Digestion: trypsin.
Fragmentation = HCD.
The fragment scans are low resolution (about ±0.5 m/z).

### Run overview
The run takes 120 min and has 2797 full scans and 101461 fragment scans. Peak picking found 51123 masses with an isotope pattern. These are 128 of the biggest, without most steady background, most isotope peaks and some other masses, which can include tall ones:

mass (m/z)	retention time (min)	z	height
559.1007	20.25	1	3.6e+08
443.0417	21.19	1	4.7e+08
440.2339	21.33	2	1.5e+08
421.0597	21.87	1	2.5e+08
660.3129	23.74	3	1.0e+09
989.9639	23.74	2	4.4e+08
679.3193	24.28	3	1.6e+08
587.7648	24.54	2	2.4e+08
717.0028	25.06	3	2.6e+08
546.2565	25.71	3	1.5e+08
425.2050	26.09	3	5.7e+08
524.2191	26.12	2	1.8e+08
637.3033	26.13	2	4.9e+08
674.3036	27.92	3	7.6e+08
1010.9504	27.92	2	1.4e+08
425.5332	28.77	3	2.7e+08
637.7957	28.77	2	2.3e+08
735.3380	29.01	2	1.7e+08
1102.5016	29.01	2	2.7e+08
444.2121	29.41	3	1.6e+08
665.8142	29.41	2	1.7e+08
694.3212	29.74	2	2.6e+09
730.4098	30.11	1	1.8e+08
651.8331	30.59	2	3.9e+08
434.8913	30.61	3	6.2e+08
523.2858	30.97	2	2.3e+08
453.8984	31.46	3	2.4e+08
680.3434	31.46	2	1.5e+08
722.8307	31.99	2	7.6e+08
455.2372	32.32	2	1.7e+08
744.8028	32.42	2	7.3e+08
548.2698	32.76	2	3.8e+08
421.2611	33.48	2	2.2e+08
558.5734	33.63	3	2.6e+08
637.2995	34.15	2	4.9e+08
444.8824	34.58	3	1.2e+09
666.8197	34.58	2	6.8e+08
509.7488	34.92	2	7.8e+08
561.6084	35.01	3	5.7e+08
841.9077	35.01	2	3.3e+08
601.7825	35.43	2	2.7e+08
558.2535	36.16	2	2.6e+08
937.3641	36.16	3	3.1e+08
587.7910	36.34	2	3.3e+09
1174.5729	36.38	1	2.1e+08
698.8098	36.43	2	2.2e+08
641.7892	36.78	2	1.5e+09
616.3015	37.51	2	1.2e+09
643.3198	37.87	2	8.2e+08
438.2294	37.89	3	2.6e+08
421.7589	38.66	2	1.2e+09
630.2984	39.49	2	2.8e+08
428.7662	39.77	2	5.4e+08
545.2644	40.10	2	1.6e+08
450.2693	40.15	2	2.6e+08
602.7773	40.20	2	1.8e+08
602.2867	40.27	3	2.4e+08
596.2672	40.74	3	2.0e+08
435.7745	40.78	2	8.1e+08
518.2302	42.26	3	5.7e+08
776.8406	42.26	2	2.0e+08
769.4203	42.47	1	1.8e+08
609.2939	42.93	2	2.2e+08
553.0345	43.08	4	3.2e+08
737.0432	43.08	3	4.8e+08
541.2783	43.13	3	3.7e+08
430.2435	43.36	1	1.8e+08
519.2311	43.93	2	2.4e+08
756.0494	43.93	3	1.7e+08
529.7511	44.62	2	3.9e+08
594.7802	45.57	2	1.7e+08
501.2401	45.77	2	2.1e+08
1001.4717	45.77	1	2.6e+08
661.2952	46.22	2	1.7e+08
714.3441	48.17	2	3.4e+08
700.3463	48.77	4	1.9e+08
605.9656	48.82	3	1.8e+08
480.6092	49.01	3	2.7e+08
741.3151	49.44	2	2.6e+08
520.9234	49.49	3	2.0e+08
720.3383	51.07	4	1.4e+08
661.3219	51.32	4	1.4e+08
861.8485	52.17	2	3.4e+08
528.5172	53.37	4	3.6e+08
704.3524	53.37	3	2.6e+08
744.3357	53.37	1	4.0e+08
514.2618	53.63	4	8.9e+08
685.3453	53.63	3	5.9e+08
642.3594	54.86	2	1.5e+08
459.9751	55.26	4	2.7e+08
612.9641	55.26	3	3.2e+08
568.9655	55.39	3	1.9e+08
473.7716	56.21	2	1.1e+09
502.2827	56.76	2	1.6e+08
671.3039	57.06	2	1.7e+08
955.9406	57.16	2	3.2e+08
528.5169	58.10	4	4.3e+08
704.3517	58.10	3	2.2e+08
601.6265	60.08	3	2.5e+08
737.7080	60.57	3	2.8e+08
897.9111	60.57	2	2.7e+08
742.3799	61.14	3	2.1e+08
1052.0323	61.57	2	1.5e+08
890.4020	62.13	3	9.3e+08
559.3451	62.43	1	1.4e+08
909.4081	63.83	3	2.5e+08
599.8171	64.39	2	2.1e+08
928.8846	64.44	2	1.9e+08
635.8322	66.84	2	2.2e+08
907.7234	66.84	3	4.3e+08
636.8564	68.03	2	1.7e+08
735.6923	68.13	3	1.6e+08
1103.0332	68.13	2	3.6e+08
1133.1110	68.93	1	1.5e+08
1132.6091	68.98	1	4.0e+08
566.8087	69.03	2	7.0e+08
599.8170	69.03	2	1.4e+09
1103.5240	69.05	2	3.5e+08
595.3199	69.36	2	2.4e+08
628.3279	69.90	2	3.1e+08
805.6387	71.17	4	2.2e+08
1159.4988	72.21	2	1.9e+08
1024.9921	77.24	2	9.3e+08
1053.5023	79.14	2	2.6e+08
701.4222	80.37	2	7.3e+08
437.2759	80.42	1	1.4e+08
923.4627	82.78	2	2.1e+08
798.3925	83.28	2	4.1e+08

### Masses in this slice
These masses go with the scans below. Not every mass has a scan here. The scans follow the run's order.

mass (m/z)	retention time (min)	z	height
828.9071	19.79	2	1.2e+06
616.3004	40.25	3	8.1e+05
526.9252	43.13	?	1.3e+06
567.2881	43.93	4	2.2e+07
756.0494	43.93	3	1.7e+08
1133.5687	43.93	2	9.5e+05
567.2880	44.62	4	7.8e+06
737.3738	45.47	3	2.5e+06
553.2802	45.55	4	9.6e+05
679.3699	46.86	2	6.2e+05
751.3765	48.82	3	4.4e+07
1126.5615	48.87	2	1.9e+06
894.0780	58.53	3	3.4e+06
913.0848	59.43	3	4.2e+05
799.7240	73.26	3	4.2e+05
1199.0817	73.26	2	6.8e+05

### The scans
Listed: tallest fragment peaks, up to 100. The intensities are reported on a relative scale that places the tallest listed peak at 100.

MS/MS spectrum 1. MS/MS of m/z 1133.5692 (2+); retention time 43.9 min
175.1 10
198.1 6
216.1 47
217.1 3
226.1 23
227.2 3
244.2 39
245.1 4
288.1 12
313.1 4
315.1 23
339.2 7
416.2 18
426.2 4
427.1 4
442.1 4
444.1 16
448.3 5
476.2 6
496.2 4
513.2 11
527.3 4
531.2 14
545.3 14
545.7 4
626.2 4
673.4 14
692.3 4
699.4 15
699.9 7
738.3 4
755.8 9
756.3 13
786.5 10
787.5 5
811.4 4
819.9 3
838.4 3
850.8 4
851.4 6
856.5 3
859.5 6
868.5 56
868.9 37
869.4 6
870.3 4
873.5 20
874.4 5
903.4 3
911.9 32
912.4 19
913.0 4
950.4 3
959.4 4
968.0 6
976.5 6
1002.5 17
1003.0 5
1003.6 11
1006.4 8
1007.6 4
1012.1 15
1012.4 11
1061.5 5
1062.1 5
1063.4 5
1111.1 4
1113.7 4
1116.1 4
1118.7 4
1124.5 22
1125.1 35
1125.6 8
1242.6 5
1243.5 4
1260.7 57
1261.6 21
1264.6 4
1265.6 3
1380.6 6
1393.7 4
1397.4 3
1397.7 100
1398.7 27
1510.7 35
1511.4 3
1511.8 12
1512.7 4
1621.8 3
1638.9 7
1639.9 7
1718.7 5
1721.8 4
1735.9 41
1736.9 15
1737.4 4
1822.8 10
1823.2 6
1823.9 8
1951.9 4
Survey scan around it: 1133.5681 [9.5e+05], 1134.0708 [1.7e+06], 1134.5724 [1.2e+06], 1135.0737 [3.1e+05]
Assignment: [+57.0215]-SVAESPQLHEEESLKEQLR
Certainty: 85%
Other contenders: other, probability 15%
Ions assigned: 1397.7 [y11] | 1260.7 [y10] | 868.5 [y14^2] | 216.1 [a2] | 1735.9 [y14] | 244.2 [b2] | 1510.7 [y12] | 911.9 [y15^2] | 1398.7 [y11+i] | 315.1 [b3] | 226.1 [b2-18] | 1124.5 [prec-18^2] | 1261.6 [y10+i] | 873.5 [y7] | 416.2 [y3] | 1002.5 [y8] | 444.1 [b4] | 1012.1 [y17^2] | 699.4 [y11^2] | 1736.9 [y14+i] | 673.4 [y5] | 545.3 [y4] | 531.2 [b5] | 756.3 [b7] | 288.1 [y2] | 513.2 [b5-18] | 1822.8 [y15 or a16] | 786.5 [y6] | 175.1 [y1] | 755.8 [y12^2] | 1006.4 [b9] | 1638.9 [y13] | 1639.9 [y13+i] | 1380.6 [y11-17] | 851.4 [b8-18] | 869.4 [b8] | 976.5 [y16^2] | 1061.5 [y18^2] | 874.4 [y7+i] | 1242.6 [y10-18] | 787.5 [y6+i] | 1007.6 [b9+i] | 426.2 [b4-18] | 527.3 [y4-18] | 1113.7 [y9-18] | 1721.8 [b15] | 1393.7 [b12] | 738.3 [b7-18] | 1951.9 [y16] | 870.3 [b8+i] | 1264.6 [b11] | 1265.6 [b11+i] | 1621.8 [y13-17] | 819.9 [y13^2] | 856.5 [y7-17]

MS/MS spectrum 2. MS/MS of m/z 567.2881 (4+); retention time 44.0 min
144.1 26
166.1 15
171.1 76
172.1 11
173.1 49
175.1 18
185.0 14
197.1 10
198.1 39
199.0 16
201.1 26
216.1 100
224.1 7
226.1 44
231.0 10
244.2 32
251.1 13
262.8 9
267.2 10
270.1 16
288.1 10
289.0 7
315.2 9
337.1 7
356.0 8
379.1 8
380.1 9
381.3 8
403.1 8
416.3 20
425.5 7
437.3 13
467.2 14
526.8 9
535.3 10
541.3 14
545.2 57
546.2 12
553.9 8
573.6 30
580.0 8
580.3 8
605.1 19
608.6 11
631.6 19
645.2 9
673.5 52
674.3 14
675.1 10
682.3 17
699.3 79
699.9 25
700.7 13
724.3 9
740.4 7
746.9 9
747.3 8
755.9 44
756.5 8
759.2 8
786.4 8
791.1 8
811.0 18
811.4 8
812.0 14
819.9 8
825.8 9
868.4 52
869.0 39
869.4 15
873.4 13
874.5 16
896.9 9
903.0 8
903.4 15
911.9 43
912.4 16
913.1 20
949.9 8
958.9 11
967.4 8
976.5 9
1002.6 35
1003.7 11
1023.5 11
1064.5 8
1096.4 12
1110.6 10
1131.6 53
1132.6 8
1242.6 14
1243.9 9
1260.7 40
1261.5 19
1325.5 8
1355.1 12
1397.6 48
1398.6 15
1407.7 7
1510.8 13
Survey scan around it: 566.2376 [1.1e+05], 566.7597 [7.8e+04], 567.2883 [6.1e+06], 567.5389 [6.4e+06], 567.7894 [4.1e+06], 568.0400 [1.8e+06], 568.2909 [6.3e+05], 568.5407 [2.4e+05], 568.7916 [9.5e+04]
Same neutral mass as scan 1, in a different charge state and at about the same time. Recurring here: scan 1's y11, y11^2, y12, y12^2, y13^2, y14^2, y15^2 and y16^2.
Assignment: [+57.0215]-SVAESPQLHEEESLKEQLR
Certainty: 60%
Other contenders: other, probability 40%
Ions assigned: 216.1 [a2] | 699.3 [y11^2] | 545.2 [y4] | 1131.6 [y9] | 868.4 [y14^2] | 673.5 [y5] | 1397.6 [y11] | 755.9 [y12^2] | 226.1 [b2-18] | 911.9 [y15^2] | 1260.7 [y10] | 1002.6 [y8] | 244.2 [b2] | 416.3 [y3] | 175.1 [y1] | 270.1 [y2-18] | 1398.6 [y11+i] | 674.3 [y5+i] | 437.3 [y7^2] | 1510.8 [y12] | 873.4 [y7] | 546.2 [y4+i] | 608.6 [y15^3] | 1003.7 [y8+i] | 288.1 [y2] | 976.5 [y16^2] | 315.2 [b3] | 903.0 [y15-18^2] | 756.5 [b7] | 786.4 [y6] | 819.9 [y13^2] | 1132.6 [y9+i]

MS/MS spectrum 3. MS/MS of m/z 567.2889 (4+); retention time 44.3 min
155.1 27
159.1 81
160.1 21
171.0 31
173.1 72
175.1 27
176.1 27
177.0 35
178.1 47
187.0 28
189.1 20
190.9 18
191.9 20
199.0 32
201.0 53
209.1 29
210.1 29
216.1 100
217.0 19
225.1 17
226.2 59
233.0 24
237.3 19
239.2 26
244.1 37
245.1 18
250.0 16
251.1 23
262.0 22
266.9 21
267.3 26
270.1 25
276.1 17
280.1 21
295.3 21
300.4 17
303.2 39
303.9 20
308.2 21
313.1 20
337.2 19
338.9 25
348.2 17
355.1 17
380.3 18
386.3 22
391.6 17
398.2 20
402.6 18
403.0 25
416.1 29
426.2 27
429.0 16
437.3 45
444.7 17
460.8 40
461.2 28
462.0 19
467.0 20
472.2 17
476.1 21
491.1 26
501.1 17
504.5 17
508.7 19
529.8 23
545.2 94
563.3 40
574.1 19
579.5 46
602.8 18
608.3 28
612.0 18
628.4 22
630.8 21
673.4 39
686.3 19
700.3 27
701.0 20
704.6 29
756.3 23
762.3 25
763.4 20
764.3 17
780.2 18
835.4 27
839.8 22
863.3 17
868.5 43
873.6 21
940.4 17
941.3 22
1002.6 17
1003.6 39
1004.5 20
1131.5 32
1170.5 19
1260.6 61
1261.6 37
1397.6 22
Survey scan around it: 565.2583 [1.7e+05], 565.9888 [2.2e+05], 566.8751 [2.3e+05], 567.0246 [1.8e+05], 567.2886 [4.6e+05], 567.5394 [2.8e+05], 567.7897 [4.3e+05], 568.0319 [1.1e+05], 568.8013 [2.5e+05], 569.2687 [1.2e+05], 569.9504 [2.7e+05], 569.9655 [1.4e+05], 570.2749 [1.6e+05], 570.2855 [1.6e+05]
Same neutral mass as scan 1, in a different charge state and at about the same time. Shared peaks include that scan's y1, y4, y5, y7, y8, y10, y11 and y14^2.
Assignment: [+57.0215]-SVAESPQLHEEESLKEQLR
Certainty: 60%
Other contenders: SVAE[+57.0215]SPQLHEEESLKEQLR, probability 10%; other, probability 30%
The peaks do not settle the modification site.
Ions assigned under the best match: 216.1 [a2] | 545.2 [y4] | 1260.6 [y10] | 579.5 [y14^3] | 437.3 [y7^2] | 868.5 [y14^2] | 673.4 [y5] | 1261.6 [y10+i] | 244.1 [b2] | 1131.5 [y9] | 416.1 [y3 or a4] | 175.1 [y1] | 756.3 [b7] | 628.4 [b6] | 1397.6 [y11] | 873.6 [y7] | 630.8 [y10^2] | 337.2 [y5^2] | 1002.6 [y8]

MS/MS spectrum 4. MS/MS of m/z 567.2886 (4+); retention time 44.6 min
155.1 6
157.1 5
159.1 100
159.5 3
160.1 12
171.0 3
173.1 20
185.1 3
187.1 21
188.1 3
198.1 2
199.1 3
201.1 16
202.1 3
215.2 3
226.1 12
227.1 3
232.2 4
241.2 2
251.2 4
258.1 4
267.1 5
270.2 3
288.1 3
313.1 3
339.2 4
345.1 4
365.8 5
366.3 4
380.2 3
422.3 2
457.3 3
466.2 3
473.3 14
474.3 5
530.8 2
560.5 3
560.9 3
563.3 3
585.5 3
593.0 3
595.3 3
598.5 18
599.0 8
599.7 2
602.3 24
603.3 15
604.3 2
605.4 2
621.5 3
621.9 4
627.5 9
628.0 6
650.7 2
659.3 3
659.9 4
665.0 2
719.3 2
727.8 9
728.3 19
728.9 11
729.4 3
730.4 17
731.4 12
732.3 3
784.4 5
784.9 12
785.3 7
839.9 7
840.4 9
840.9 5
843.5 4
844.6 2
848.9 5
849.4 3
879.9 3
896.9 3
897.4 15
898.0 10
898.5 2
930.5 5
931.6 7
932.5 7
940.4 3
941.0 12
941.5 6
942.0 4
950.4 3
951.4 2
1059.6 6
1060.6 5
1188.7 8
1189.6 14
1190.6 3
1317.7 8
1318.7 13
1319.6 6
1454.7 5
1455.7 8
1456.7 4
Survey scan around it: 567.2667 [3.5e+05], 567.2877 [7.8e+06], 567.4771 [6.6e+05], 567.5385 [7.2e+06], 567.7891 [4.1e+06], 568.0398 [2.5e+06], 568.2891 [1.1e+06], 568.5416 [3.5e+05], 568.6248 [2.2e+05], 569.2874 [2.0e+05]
Assignment: no confident match

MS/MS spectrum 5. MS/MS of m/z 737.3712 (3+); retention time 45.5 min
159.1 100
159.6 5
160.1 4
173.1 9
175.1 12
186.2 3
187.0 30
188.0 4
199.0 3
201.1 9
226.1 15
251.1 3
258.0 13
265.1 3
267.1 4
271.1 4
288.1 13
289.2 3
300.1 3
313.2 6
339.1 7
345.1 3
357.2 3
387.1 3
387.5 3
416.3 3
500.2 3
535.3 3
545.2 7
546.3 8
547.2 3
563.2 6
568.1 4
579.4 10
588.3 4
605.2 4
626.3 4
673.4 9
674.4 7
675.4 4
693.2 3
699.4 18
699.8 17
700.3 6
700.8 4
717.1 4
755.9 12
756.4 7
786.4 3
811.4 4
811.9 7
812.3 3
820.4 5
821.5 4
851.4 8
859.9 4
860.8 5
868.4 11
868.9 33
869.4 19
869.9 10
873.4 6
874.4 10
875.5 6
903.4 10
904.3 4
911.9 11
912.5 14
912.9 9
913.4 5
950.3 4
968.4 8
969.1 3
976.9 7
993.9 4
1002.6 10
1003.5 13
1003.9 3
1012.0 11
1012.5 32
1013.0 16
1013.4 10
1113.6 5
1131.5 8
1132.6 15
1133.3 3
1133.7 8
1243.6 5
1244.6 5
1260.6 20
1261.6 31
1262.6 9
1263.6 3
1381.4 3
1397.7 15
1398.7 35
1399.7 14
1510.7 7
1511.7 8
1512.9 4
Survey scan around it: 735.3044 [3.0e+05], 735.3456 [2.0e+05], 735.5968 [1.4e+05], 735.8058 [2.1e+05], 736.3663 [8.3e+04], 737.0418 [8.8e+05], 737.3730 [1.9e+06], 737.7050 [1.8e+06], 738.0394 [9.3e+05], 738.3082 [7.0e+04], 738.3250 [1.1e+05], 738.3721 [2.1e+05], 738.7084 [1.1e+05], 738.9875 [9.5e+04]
Against scan 1, the neutral mass is about 56.03 Da lighter. Recurring here: scan 1's y11, y11^2, y12, y12^2, y13^2, y14^2, y16^2 and y17^2. Shifted by that mass: that scan's b9 to 950.3.
Assignment: SVAESPQ[+0.9840]LHEEESLKEQLR
Certainty: 85%
Other contenders: other, probability 15%
Ions assigned: 159.1 [a2] | 868.9 [y14^2] | 1012.5 [y17^2] | 187.0 [b2] | 1260.6 [y10] | 699.4 [y11^2] | 1397.7 [y11] | 912.5 [y15^2] | 258.0 [b3] | 1003.5 [y17-18^2] | 288.1 [y2] | 755.9 [y12^2] | 175.1 [y1] | 1002.6 [y8] | 903.4 [y15-18^2] | 673.4 [y5] | 968.4 [y16-17^2 or y16-18^2] | 1131.5 [y9] | 1511.7 [y12+i] | 976.9 [y16^2] | 545.2 [y4] | 1510.7 [y12] | 873.4 [y7] | 820.4 [y13^2] | 950.3 [b9] | 271.1 [y2-17] | 387.1 [b4] | 416.3 [y3] | 786.4 [y6]

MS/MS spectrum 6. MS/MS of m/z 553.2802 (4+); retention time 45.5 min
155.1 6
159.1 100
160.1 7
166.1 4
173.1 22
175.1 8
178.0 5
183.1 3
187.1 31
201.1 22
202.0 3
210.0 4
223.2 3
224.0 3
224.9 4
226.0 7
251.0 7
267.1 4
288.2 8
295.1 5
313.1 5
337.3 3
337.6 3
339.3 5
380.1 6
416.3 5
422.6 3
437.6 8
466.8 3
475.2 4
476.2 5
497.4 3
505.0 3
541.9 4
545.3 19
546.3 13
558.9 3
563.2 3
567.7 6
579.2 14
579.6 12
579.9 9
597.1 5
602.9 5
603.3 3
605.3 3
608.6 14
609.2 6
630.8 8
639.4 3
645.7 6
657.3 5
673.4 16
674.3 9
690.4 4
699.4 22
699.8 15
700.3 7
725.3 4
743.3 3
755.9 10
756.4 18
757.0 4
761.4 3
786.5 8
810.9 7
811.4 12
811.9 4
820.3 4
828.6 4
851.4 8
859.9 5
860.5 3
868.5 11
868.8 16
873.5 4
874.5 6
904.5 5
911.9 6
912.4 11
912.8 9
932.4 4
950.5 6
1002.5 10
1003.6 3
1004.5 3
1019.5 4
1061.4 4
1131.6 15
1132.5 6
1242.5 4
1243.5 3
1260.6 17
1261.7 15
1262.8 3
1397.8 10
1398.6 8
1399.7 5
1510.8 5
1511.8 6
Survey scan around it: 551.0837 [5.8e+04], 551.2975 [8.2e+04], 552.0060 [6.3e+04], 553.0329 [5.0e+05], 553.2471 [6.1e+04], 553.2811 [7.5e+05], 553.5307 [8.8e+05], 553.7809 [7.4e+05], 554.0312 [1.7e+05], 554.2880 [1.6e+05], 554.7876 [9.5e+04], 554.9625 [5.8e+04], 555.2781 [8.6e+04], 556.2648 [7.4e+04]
Same neutral mass as scan 5, in a different charge state and at about the same time. Shared peaks include that scan's y10, y11, y11^2, y12, y12^2, y13^2, y14^2 and y15^2.
Assignment: SVAESPQ[+0.9840]LHEEESLKEQLR
Certainty: 85%
Other contenders: other, probability 15%
Ions assigned: 159.1 [a2] | 187.1 [b2] | 699.4 [y11^2] | 545.3 [y4] | 1260.6 [y10] | 868.8 [y14^2] | 673.4 [y5] | 1131.6 [y9] | 1261.7 [y10+i] | 608.6 [y15^3] | 811.4 [y13-18^2] | 579.6 [y14^3] | 912.4 [y15^2] | 755.9 [y12^2] | 1002.5 [y8] | 1397.8 [y11] | 674.3 [y5+i] | 175.1 [y1] | 630.8 [y10^2] | 288.2 [y2] | 786.5 [y6] | 1398.6 [y11+i] | 950.5 [b9] | 1132.5 [y9+i] | 1510.8 [y12] | 416.3 [y3] | 820.3 [y13^2] | 873.5 [y7] | 932.4 [b9-18] | 1003.6 [y8+i]

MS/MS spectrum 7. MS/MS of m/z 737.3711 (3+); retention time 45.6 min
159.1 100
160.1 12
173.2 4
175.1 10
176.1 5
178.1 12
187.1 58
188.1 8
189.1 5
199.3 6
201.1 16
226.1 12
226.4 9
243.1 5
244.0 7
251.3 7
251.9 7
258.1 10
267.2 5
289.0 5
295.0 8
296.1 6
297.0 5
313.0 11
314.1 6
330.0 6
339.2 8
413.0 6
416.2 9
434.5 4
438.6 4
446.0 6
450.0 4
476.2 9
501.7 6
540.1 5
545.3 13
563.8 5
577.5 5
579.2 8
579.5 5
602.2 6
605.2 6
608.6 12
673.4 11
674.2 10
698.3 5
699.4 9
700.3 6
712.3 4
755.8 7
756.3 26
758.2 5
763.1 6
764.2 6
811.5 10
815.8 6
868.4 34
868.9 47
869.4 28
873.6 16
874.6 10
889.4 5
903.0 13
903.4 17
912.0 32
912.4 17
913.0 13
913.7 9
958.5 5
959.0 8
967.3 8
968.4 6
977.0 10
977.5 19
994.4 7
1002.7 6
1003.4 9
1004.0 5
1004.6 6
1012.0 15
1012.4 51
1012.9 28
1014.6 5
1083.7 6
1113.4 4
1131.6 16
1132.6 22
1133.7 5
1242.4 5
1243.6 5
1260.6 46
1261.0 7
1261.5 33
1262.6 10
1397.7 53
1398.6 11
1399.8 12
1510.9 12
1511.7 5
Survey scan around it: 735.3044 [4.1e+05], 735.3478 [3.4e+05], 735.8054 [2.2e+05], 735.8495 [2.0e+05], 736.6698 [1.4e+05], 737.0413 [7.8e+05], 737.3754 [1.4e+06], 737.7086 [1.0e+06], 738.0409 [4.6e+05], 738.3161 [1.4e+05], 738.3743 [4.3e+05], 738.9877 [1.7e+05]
Same neutral mass as scan 6, at another charge and at about the same time. Recurring here: scan 6's y9, y10, y11, y11^2, y12, y12^2, y14^2 and y15^2.
Assignment: SVAESPQ[+0.9840]LHEEESLKEQLR
Certainty: 90%
Ions assigned: 159.1 [a2] | 187.1 [b2] | 1397.7 [y11] | 1012.4 [y17^2] | 868.9 [y14^2] | 1260.6 [y10] | 912.0 [y15^2] | 756.3 [y12^2] | 977.5 [y16^2] | 903.4 [y15-18^2] | 1131.6 [y9] | 873.6 [y7] | 545.3 [y4] | 1510.9 [y12] | 1398.6 [y11+i] | 673.4 [y5] | 258.1 [b3] | 811.5 [y13-18^2] | 175.1 [y1] | 874.6 [y7+i] | 699.4 [y11^2] | 416.2 [y3] | 476.2 [b9^2] | 1002.7 [y8] | 1511.7 [y12+i]

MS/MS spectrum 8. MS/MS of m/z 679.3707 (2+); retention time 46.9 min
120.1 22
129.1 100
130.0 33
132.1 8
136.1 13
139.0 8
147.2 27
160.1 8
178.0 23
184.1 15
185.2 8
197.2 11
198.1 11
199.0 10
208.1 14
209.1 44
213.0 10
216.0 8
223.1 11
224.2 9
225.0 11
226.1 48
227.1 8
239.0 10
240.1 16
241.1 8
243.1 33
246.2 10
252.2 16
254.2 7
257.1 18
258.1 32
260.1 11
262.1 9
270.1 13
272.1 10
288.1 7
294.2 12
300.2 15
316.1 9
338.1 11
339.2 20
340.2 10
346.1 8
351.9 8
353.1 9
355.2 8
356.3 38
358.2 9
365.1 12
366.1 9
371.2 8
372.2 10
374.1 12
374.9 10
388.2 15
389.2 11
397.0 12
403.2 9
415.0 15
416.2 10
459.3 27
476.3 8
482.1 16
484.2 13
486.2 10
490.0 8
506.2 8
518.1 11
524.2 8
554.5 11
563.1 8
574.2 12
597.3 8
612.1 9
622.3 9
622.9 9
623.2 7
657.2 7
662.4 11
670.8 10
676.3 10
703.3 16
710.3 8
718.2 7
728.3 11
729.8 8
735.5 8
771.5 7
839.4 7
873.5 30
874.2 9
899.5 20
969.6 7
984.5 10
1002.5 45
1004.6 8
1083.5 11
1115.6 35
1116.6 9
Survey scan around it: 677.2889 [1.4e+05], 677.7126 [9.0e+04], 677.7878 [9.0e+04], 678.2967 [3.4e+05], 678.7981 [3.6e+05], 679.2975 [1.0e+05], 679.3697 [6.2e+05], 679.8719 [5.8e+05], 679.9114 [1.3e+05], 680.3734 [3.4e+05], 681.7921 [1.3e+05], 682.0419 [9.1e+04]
Assignment: NKLEGLEDALQK
Certainty: 85%
Other contenders: other, probability 15%
Ions assigned: 129.1 [y1-18] | 226.1 [b2-17] | 1002.5 [y9] | 356.3 [b3] | 1115.6 [y10] | 243.1 [b2] | 873.5 [y8] | 459.3 [y4] | 147.2 [y1] | 339.2 [b3-17] | 899.5 [b8] | 703.3 [y6] | 388.2 [y3] | 574.2 [y5] | 1083.5 [b10] | 225.0 [b2-18] | 984.5 [y9-18] | 1116.6 [y10+i] | 371.2 [y3-17] | 524.2 [b5-18]

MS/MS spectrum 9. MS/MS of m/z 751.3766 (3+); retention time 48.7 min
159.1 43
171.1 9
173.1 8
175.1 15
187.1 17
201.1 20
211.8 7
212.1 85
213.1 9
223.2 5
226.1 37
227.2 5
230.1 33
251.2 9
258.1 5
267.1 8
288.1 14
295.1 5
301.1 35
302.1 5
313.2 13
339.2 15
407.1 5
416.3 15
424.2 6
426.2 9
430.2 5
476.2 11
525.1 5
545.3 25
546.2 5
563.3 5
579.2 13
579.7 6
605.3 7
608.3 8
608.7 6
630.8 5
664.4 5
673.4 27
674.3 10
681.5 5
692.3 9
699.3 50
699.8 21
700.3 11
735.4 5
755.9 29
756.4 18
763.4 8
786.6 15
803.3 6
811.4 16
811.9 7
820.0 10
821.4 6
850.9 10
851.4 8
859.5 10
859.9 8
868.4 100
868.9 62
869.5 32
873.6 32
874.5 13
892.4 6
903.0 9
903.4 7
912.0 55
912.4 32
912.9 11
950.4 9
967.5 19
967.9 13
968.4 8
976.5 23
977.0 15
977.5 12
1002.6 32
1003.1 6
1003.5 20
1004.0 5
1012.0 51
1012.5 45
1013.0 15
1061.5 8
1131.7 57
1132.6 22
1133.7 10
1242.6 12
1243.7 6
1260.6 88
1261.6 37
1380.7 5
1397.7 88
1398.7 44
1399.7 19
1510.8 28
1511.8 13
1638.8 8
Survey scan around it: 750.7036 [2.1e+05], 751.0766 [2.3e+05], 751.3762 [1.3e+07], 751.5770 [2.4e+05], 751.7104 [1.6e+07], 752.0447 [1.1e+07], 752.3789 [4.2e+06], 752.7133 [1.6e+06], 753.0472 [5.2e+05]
Relative to scan 1, the neutral mass is about 14.02 Da lighter. Recurring here: that scan's y12^2, y13, y13^2, y14^2, y15^2, y16^2, y17^2 and y18^2. Moved by the same mass: scan 1's b2 to 230.1, b3 to 301.1, b4 to 430.2.
Assignment: [+43.0058]-SVAESPQLHEEESLKEQLR
Certainty: 85%
Other contenders: other, probability 15%
Ions assigned: 868.4 [y14^2] | 1260.6 [y10] | 1397.7 [y11] | 212.1 [b2-18] | 1131.7 [y9] | 912.0 [y15^2] | 1012.0 [y17^2] | 699.3 [y11^2] | 1398.7 [y11+i] | 1261.6 [y10+i] | 301.1 [b3] | 230.1 [b2] | 873.6 [y7] | 1002.6 [y8] | 755.9 [y12^2] | 1510.8 [y12] | 673.4 [y5] | 545.3 [y4] | 976.5 [y16^2] | 1132.6 [y9+i] | 967.5 [y16-18^2] | 811.4 [y13-17^2 or y13-18^2] | 786.6 [y6] | 175.1 [y1] | 416.3 [y3] | 288.1 [y2] | 874.5 [y7+i] | 1511.8 [y12+i] | 1242.6 [y10-18] | 820.0 [y13^2] | 859.5 [y14-18^2] | 674.3 [y5+i] | 903.0 [y15-18^2] | 1061.5 [y18^2] | 1638.8 [y13] | 608.7 [y15^3] | 579.7 [y14^3] | 1003.1 [y17-18^2] | 1380.7 [y11-17] | 546.2 [y4+i] | 430.2 [b4] | 630.8 [y10^2]

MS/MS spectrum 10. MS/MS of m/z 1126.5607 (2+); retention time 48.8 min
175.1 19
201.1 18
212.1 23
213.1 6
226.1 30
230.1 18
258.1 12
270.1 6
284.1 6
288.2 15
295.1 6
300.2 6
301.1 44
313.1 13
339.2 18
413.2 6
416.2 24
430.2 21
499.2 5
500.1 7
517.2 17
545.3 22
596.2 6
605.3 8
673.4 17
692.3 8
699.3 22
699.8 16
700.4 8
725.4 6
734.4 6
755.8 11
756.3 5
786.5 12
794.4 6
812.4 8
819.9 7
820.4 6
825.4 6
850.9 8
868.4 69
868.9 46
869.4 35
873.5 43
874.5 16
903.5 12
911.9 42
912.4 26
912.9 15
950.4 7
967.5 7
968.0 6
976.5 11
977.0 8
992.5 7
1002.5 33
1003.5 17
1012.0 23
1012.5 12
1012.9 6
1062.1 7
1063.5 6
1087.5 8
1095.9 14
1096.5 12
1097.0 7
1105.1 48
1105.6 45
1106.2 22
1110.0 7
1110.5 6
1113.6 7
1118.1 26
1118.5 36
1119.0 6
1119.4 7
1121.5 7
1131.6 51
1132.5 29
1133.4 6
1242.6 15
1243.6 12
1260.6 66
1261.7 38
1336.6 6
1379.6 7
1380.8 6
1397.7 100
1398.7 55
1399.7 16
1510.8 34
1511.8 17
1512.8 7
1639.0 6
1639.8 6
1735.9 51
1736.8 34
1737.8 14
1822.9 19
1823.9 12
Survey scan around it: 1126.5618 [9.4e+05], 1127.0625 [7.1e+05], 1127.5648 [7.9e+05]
The same neutral mass as scan 9, at another charge and at about the same time. Shared peaks include scan 9's y11^2, y12, y12^2, y13^2, y14^2, y15^2, y16^2 and y17^2.
Assignment: [+43.0058]-SVAESPQLHEEESLKEQLR
Certainty: 75%
Other contenders: other, probability 25%
Ions assigned: 1397.7 [y11] | 868.4 [y14^2] | 1260.6 [y10] | 1398.7 [y11+i] | 1735.9 [y14] | 1131.6 [y9] | 301.1 [b3] | 873.5 [y7] | 911.9 [y15^2] | 1261.7 [y10+i] | 1118.5 [prec-17^2] | 1736.8 [y14+i] | 1510.8 [y12] | 1002.5 [y8] | 1132.5 [y9+i] | 416.2 [y3] | 212.1 [b2-18] | 1012.0 [y17^2] | 545.3 [y4] | 699.3 [y11^2] | 430.2 [b4] | 175.1 [y1] | 1822.9 [y15] | 230.1 [b2] | 1003.5 [y8+i] | 1511.8 [y12+i] | 673.4 [y5] | 517.2 [b5] | 874.5 [y7+i] | 1242.6 [y10-18] | 288.2 [y2] | 786.5 [y6] | 1823.9 [y15+i] | 755.8 [y12^2] | 976.5 [y16^2] | 819.9 [y13^2] | 967.5 [y16-18^2] | 1113.6 [y9-18] | 1379.6 [b12] | 1121.5 [b10] | 992.5 [b9] | 596.2 [b6-18] | 725.4 [b7-17] | 413.2 [b4-17] | 499.2 [b5-18]

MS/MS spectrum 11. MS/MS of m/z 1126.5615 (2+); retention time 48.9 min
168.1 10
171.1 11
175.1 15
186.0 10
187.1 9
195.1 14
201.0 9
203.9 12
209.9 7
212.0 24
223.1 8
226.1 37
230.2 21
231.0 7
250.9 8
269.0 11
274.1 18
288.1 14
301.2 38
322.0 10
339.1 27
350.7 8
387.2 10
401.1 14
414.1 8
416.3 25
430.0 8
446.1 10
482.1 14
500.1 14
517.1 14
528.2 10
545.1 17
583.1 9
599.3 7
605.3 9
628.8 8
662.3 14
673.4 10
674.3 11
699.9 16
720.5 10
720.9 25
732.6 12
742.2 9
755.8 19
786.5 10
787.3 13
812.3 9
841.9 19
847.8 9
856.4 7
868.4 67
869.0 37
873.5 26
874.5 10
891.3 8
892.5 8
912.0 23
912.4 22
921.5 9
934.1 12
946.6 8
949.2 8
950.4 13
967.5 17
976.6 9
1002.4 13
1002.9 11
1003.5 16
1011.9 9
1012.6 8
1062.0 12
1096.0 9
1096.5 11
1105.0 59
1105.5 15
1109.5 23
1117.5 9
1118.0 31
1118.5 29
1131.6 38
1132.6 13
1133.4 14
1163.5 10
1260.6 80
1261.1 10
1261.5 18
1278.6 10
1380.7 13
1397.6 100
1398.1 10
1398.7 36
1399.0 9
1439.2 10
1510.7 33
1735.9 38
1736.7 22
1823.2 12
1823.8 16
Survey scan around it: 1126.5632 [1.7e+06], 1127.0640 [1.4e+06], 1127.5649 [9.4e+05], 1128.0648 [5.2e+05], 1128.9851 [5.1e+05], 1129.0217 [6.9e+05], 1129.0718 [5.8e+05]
Same neutral mass as scan 9, at another charge and at about the same time. Shared peaks include that scan's y8, y9, y10, y11, y12, y14^2, y15^2 and y16^2.
Assignment: [+43.0058]-SVAESPQLHEEESLKEQLR
Certainty: 85%
Other contenders: other, probability 15%
Ions assigned: 1397.6 [y11] | 1260.6 [y10] | 868.4 [y14^2] | 1131.6 [y9] | 1735.9 [y14] | 301.2 [b3] | 1510.7 [y12] | 873.5 [y7] | 416.3 [y3] | 212.0 [b2-18] | 912.0 [y15^2] | 1736.7 [y14+i] | 230.2 [b2] | 545.1 [y4] | 175.1 [y1] | 517.1 [b5] | 288.1 [y2] | 1132.6 [y9+i] | 1002.4 [y8] | 1380.7 [y11-17] | 673.4 [y5] | 874.5 [y7+i] | 786.5 [y6] | 976.6 [y16^2] | 742.2 [b7] | 1117.5 [prec-18^2] | 856.4 [y7-17]

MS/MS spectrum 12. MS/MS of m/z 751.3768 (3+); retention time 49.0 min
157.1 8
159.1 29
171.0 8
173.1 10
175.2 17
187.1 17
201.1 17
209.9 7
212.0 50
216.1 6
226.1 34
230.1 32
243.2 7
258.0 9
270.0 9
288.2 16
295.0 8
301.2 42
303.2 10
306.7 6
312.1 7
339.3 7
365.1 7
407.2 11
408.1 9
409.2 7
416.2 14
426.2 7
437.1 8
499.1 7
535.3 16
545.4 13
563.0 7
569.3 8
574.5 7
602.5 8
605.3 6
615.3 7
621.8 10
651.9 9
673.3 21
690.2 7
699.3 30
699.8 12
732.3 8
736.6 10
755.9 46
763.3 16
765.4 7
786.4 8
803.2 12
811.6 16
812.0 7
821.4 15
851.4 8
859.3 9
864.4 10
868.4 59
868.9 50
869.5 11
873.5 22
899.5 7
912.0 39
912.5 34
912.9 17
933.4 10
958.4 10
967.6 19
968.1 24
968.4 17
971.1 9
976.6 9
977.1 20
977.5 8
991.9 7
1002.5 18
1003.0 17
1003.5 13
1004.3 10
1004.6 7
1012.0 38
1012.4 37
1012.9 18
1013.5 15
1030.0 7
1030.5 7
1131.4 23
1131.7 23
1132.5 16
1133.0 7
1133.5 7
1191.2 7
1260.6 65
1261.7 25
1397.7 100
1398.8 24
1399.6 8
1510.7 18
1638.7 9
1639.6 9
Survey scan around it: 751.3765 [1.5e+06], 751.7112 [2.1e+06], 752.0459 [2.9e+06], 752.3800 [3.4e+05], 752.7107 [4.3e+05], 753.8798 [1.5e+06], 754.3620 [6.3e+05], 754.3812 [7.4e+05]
The same neutral mass as scan 11, at another charge and at about the same time. Recurring here: that scan's y8, y9, y10, y11, y12, y14^2, y15^2 and y16^2.
Assignment: [+43.0058]-SVAESPQLHEEESLKEQLR
Certainty: 85%
Other contenders: other, probability 15%
Ions assigned: 1397.7 [y11] | 1260.6 [y10] | 868.4 [y14^2] | 212.0 [b2-18] | 755.9 [y12^2] | 301.2 [b3] | 912.0 [y15^2] | 1012.0 [y17^2] | 230.1 [b2] | 699.3 [y11^2] | 1261.7 [y10+i] | 1398.8 [y11+i] | 1131.4 [y9] | 873.5 [y7] | 673.3 [y5] | 967.6 [y16-18^2] | 1510.7 [y12] | 1002.5 [y8] | 175.2 [y1] | 1003.0 [y17-18^2] | 288.2 [y2] | 416.2 [y3] | 545.4 [y4] | 621.8 [y10-18^2] | 976.6 [y16^2] | 1638.7 [y13] | 1639.6 [y13+i] | 786.4 [y6] | 157.1 [y1-18] | 1030.5 [b18-18^2] | 499.1 [b5-18]

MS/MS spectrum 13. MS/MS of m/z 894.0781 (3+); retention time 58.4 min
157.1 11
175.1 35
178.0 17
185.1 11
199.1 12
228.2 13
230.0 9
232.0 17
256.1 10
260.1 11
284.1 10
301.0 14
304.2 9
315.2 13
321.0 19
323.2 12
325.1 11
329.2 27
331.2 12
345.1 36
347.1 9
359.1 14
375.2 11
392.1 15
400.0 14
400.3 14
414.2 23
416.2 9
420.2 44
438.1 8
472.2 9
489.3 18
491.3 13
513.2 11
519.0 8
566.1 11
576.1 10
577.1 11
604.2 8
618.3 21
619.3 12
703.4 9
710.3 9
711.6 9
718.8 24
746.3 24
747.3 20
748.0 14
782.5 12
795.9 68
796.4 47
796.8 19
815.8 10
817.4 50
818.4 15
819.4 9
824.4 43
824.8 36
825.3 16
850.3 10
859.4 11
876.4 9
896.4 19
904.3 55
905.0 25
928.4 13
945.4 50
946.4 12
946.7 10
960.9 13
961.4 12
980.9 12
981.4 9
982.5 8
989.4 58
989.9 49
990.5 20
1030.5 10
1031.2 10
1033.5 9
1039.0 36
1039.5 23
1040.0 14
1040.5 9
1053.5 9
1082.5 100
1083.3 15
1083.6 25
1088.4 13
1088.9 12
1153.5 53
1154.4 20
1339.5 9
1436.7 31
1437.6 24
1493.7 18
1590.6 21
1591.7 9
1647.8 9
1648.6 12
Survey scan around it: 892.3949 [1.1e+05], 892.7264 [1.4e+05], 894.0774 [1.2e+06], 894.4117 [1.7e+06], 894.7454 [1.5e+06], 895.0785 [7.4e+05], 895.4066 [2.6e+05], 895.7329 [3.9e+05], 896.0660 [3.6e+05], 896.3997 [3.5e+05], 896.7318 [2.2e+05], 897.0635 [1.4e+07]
Assignment: LAC[+57.0215]C[+57.0215]VVGLC[+57.0215]GPGPWAHQAQENAER
Certainty: 99%
Ions assigned: 1082.5 [y9] | 795.9 [y14^2] | 989.4 [y18^2] | 904.3 [y16^2] | 1153.5 [y10] | 945.4 [y8] | 817.4 [y7] | 824.4 [y15^2] | 345.1 [b3] | 1039.0 [y19^2] | 175.1 [y1] | 1436.7 [y12] | 718.8 [y12^2] | 1437.6 [y12+i] | 746.3 [y6] | 618.3 [y5] | 1590.6 [y14] | 1154.4 [y10+i] | 489.3 [y4] | 1493.7 [y13] | 818.4 [y7+i] | 960.9 [y17^2] | 928.4 [y8-17] | 946.4 [y8+i] | 157.1 [a2 or y1-18] | 185.1 [b2] | 375.2 [y3] | 859.4 [b16-18^2] | 1647.8 [y15] | 472.2 [y4-17] | 1591.7 [y14+i] | 304.2 [y2] | 1339.5 [y11] | 703.4 [b6] | 1033.5 [b9] | 604.2 [b5]

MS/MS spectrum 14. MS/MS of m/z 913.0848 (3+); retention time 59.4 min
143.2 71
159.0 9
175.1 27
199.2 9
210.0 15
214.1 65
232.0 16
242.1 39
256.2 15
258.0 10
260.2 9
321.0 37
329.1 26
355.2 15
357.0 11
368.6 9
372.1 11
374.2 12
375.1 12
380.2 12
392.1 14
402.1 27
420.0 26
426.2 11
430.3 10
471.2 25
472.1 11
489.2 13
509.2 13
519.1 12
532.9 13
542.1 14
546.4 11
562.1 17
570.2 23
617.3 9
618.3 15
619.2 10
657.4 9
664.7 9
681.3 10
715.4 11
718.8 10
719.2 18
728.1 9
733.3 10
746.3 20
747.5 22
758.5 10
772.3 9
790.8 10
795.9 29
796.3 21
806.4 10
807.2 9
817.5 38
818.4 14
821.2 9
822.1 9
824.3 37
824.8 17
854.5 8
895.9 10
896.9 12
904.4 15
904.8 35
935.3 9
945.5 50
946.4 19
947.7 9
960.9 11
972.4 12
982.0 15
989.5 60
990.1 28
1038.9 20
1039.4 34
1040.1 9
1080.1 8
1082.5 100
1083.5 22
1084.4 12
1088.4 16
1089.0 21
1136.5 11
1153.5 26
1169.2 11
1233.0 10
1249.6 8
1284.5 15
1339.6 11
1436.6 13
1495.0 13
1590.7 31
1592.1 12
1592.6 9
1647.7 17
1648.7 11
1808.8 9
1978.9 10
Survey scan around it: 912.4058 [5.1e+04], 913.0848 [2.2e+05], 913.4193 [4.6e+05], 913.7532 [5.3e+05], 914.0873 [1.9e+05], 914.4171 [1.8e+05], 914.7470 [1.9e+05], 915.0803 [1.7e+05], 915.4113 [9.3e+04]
Compared with scan 13, the neutral mass is about 57.02 Da heavier. Recurring here: scan 13's y12^2, y14, y14^2, y15, y15^2, y16^2, y18^2 and y19^2. Shifted by that mass: scan 13's b2 to 242.1, b3 to 402.1.
Assignment: [+57.0215]-LAC[+57.0215]C[+57.0215]VVGLC[+57.0215]GPGPWAHQAQENAER
Certainty: 75%
Other contenders: other, probability 25%
Ions assigned: 1082.5 [y9] | 143.2 [a1] | 214.1 [a2] | 989.5 [y18^2] | 945.5 [y8] | 242.1 [b2] | 817.5 [y7 or b7] | 824.3 [y15^2] | 904.8 [y16^2] | 1039.4 [y19^2] | 1590.7 [y14] | 795.9 [y14^2] | 175.1 [y1] | 402.1 [b3] | 1153.5 [y10] | 471.2 [y4-18] | 1083.5 [y9+i] | 747.5 [y13^2] | 1089.0 [y20^2] | 746.3 [y6] | 946.4 [y8+i] | 562.1 [b4] | 1647.7 [y15] | 618.3 [y5] | 489.2 [y4] | 1436.6 [y12] | 374.2 [a3] | 896.9 [b16^2] | 1136.5 [y10-17] | 960.9 [y17^2 or b17^2] | 1339.6 [y11] | 1648.7 [y15+i] | 472.1 [y4-18+i] | 718.8 [y12^2] | 159.0 [imm W]

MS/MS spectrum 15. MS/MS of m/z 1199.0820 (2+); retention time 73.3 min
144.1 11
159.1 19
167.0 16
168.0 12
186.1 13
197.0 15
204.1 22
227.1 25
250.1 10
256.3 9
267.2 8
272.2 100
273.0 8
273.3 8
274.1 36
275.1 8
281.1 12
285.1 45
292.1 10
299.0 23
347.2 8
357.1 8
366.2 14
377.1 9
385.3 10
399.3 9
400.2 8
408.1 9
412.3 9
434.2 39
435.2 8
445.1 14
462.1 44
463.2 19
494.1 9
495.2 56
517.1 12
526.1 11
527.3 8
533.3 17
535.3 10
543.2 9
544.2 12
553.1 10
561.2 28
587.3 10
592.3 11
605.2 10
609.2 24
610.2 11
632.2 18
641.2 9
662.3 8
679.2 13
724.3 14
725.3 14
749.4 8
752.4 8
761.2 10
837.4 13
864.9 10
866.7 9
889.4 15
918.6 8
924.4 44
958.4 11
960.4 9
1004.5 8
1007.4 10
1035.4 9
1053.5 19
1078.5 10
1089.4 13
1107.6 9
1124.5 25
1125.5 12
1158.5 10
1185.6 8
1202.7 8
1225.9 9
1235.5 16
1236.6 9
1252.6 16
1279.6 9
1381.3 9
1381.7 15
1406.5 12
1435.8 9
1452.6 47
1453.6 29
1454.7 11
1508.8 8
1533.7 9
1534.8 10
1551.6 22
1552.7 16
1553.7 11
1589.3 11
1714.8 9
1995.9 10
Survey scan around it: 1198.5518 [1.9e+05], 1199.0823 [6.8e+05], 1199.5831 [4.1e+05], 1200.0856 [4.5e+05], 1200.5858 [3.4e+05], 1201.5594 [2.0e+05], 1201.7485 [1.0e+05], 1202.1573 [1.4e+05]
Assignment: TGLIPSNYVAEQAESIDNPLHE
Certainty: 99%
Ions assigned: 272.2 [b3] | 495.2 [y4] | 1452.6 [y13] | 285.1 [y2] | 924.4 [y8] | 1453.6 [y13+i] | 1124.5 [y10] | 609.2 [y5] | 1551.6 [y14] | 1053.5 [y9] | 159.1 [b2] | 1552.7 [y14+i] | 1235.5 [y11-17] | 1252.6 [y11] | 1381.7 [y12] | 724.3 [y6] | 837.4 [y7] | 1125.5 [y10+i] | 592.3 [y5-17] | 610.2 [y5+i] | 1995.9 [y18-17] | 385.3 [b4] | 1035.4 [y9-18] | 1714.8 [y15] | 1533.7 [y14-18] | 1236.6 [y11-17+i] | 267.2 [y2-18]

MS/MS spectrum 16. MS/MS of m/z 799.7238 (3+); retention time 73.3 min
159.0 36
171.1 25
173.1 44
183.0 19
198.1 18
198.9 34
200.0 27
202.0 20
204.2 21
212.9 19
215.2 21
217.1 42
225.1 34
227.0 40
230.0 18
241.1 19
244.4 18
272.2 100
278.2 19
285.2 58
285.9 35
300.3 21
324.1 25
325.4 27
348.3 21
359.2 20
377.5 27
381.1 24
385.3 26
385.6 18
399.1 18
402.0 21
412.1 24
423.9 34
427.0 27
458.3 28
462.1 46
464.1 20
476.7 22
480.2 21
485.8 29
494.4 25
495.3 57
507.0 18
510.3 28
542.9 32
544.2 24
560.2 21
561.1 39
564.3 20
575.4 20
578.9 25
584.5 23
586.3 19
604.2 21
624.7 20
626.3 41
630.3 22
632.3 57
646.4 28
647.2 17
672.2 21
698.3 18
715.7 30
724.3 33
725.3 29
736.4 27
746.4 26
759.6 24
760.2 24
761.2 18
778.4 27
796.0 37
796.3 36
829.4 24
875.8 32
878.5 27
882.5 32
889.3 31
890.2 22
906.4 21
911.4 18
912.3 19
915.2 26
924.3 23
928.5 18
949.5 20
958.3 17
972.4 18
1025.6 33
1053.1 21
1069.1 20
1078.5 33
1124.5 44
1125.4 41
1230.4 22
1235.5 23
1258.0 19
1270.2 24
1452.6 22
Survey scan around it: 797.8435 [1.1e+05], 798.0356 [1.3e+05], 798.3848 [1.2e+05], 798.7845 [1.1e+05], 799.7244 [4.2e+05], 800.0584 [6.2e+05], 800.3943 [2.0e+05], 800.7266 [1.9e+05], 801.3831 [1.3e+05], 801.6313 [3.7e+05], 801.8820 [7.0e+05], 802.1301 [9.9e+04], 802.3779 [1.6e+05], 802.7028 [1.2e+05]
The same neutral mass as scan 15, in a different charge state and at about the same time. Recurring here: scan 15's b3, b4, y2, y4, y6, y8, y10 and y13.
Assignment: TGLIPSNYVAEQAESIDNPLHE
Certainty: 99%
Ions assigned: 272.2 [b3] | 285.2 [y2] | 495.3 [y4] | 1124.5 [y10] | 159.0 [b2] | 724.3 [y6] | 385.3 [b4] | 915.2 [y16^2] | 924.3 [y8] | 1452.6 [y13] | 564.3 [b11-18^2] | 928.5 [b9-17]

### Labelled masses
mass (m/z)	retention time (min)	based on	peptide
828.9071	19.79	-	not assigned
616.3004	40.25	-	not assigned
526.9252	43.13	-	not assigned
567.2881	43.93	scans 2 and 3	[+57.0215]-SVAESPQLHEEESLKEQLR (uncertain)
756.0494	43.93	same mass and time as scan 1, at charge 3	[+57.0215]-SVAESPQLHEEESLKEQLR
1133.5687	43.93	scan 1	[+57.0215]-SVAESPQLHEEESLKEQLR
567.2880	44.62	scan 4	not assigned
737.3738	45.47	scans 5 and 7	SVAESPQ[+0.9840]LHEEESLKEQLR
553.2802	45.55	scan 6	SVAESPQ[+0.9840]LHEEESLKEQLR
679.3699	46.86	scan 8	NKLEGLEDALQK
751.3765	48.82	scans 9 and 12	[+43.0058]-SVAESPQLHEEESLKEQLR
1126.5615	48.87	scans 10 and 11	[+43.0058]-SVAESPQLHEEESLKEQLR
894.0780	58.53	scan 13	LAC[+57.0215]C[+57.0215]VVGLC[+57.0215]GPGPWAHQAQENAER
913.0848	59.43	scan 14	[+57.0215]-LAC[+57.0215]C[+57.0215]VVGLC[+57.0215]GPGPWAHQAQENAER (uncertain)
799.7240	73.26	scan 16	TGLIPSNYVAEQAESIDNPLHE
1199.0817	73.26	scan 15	TGLIPSNYVAEQAESIDNPLHE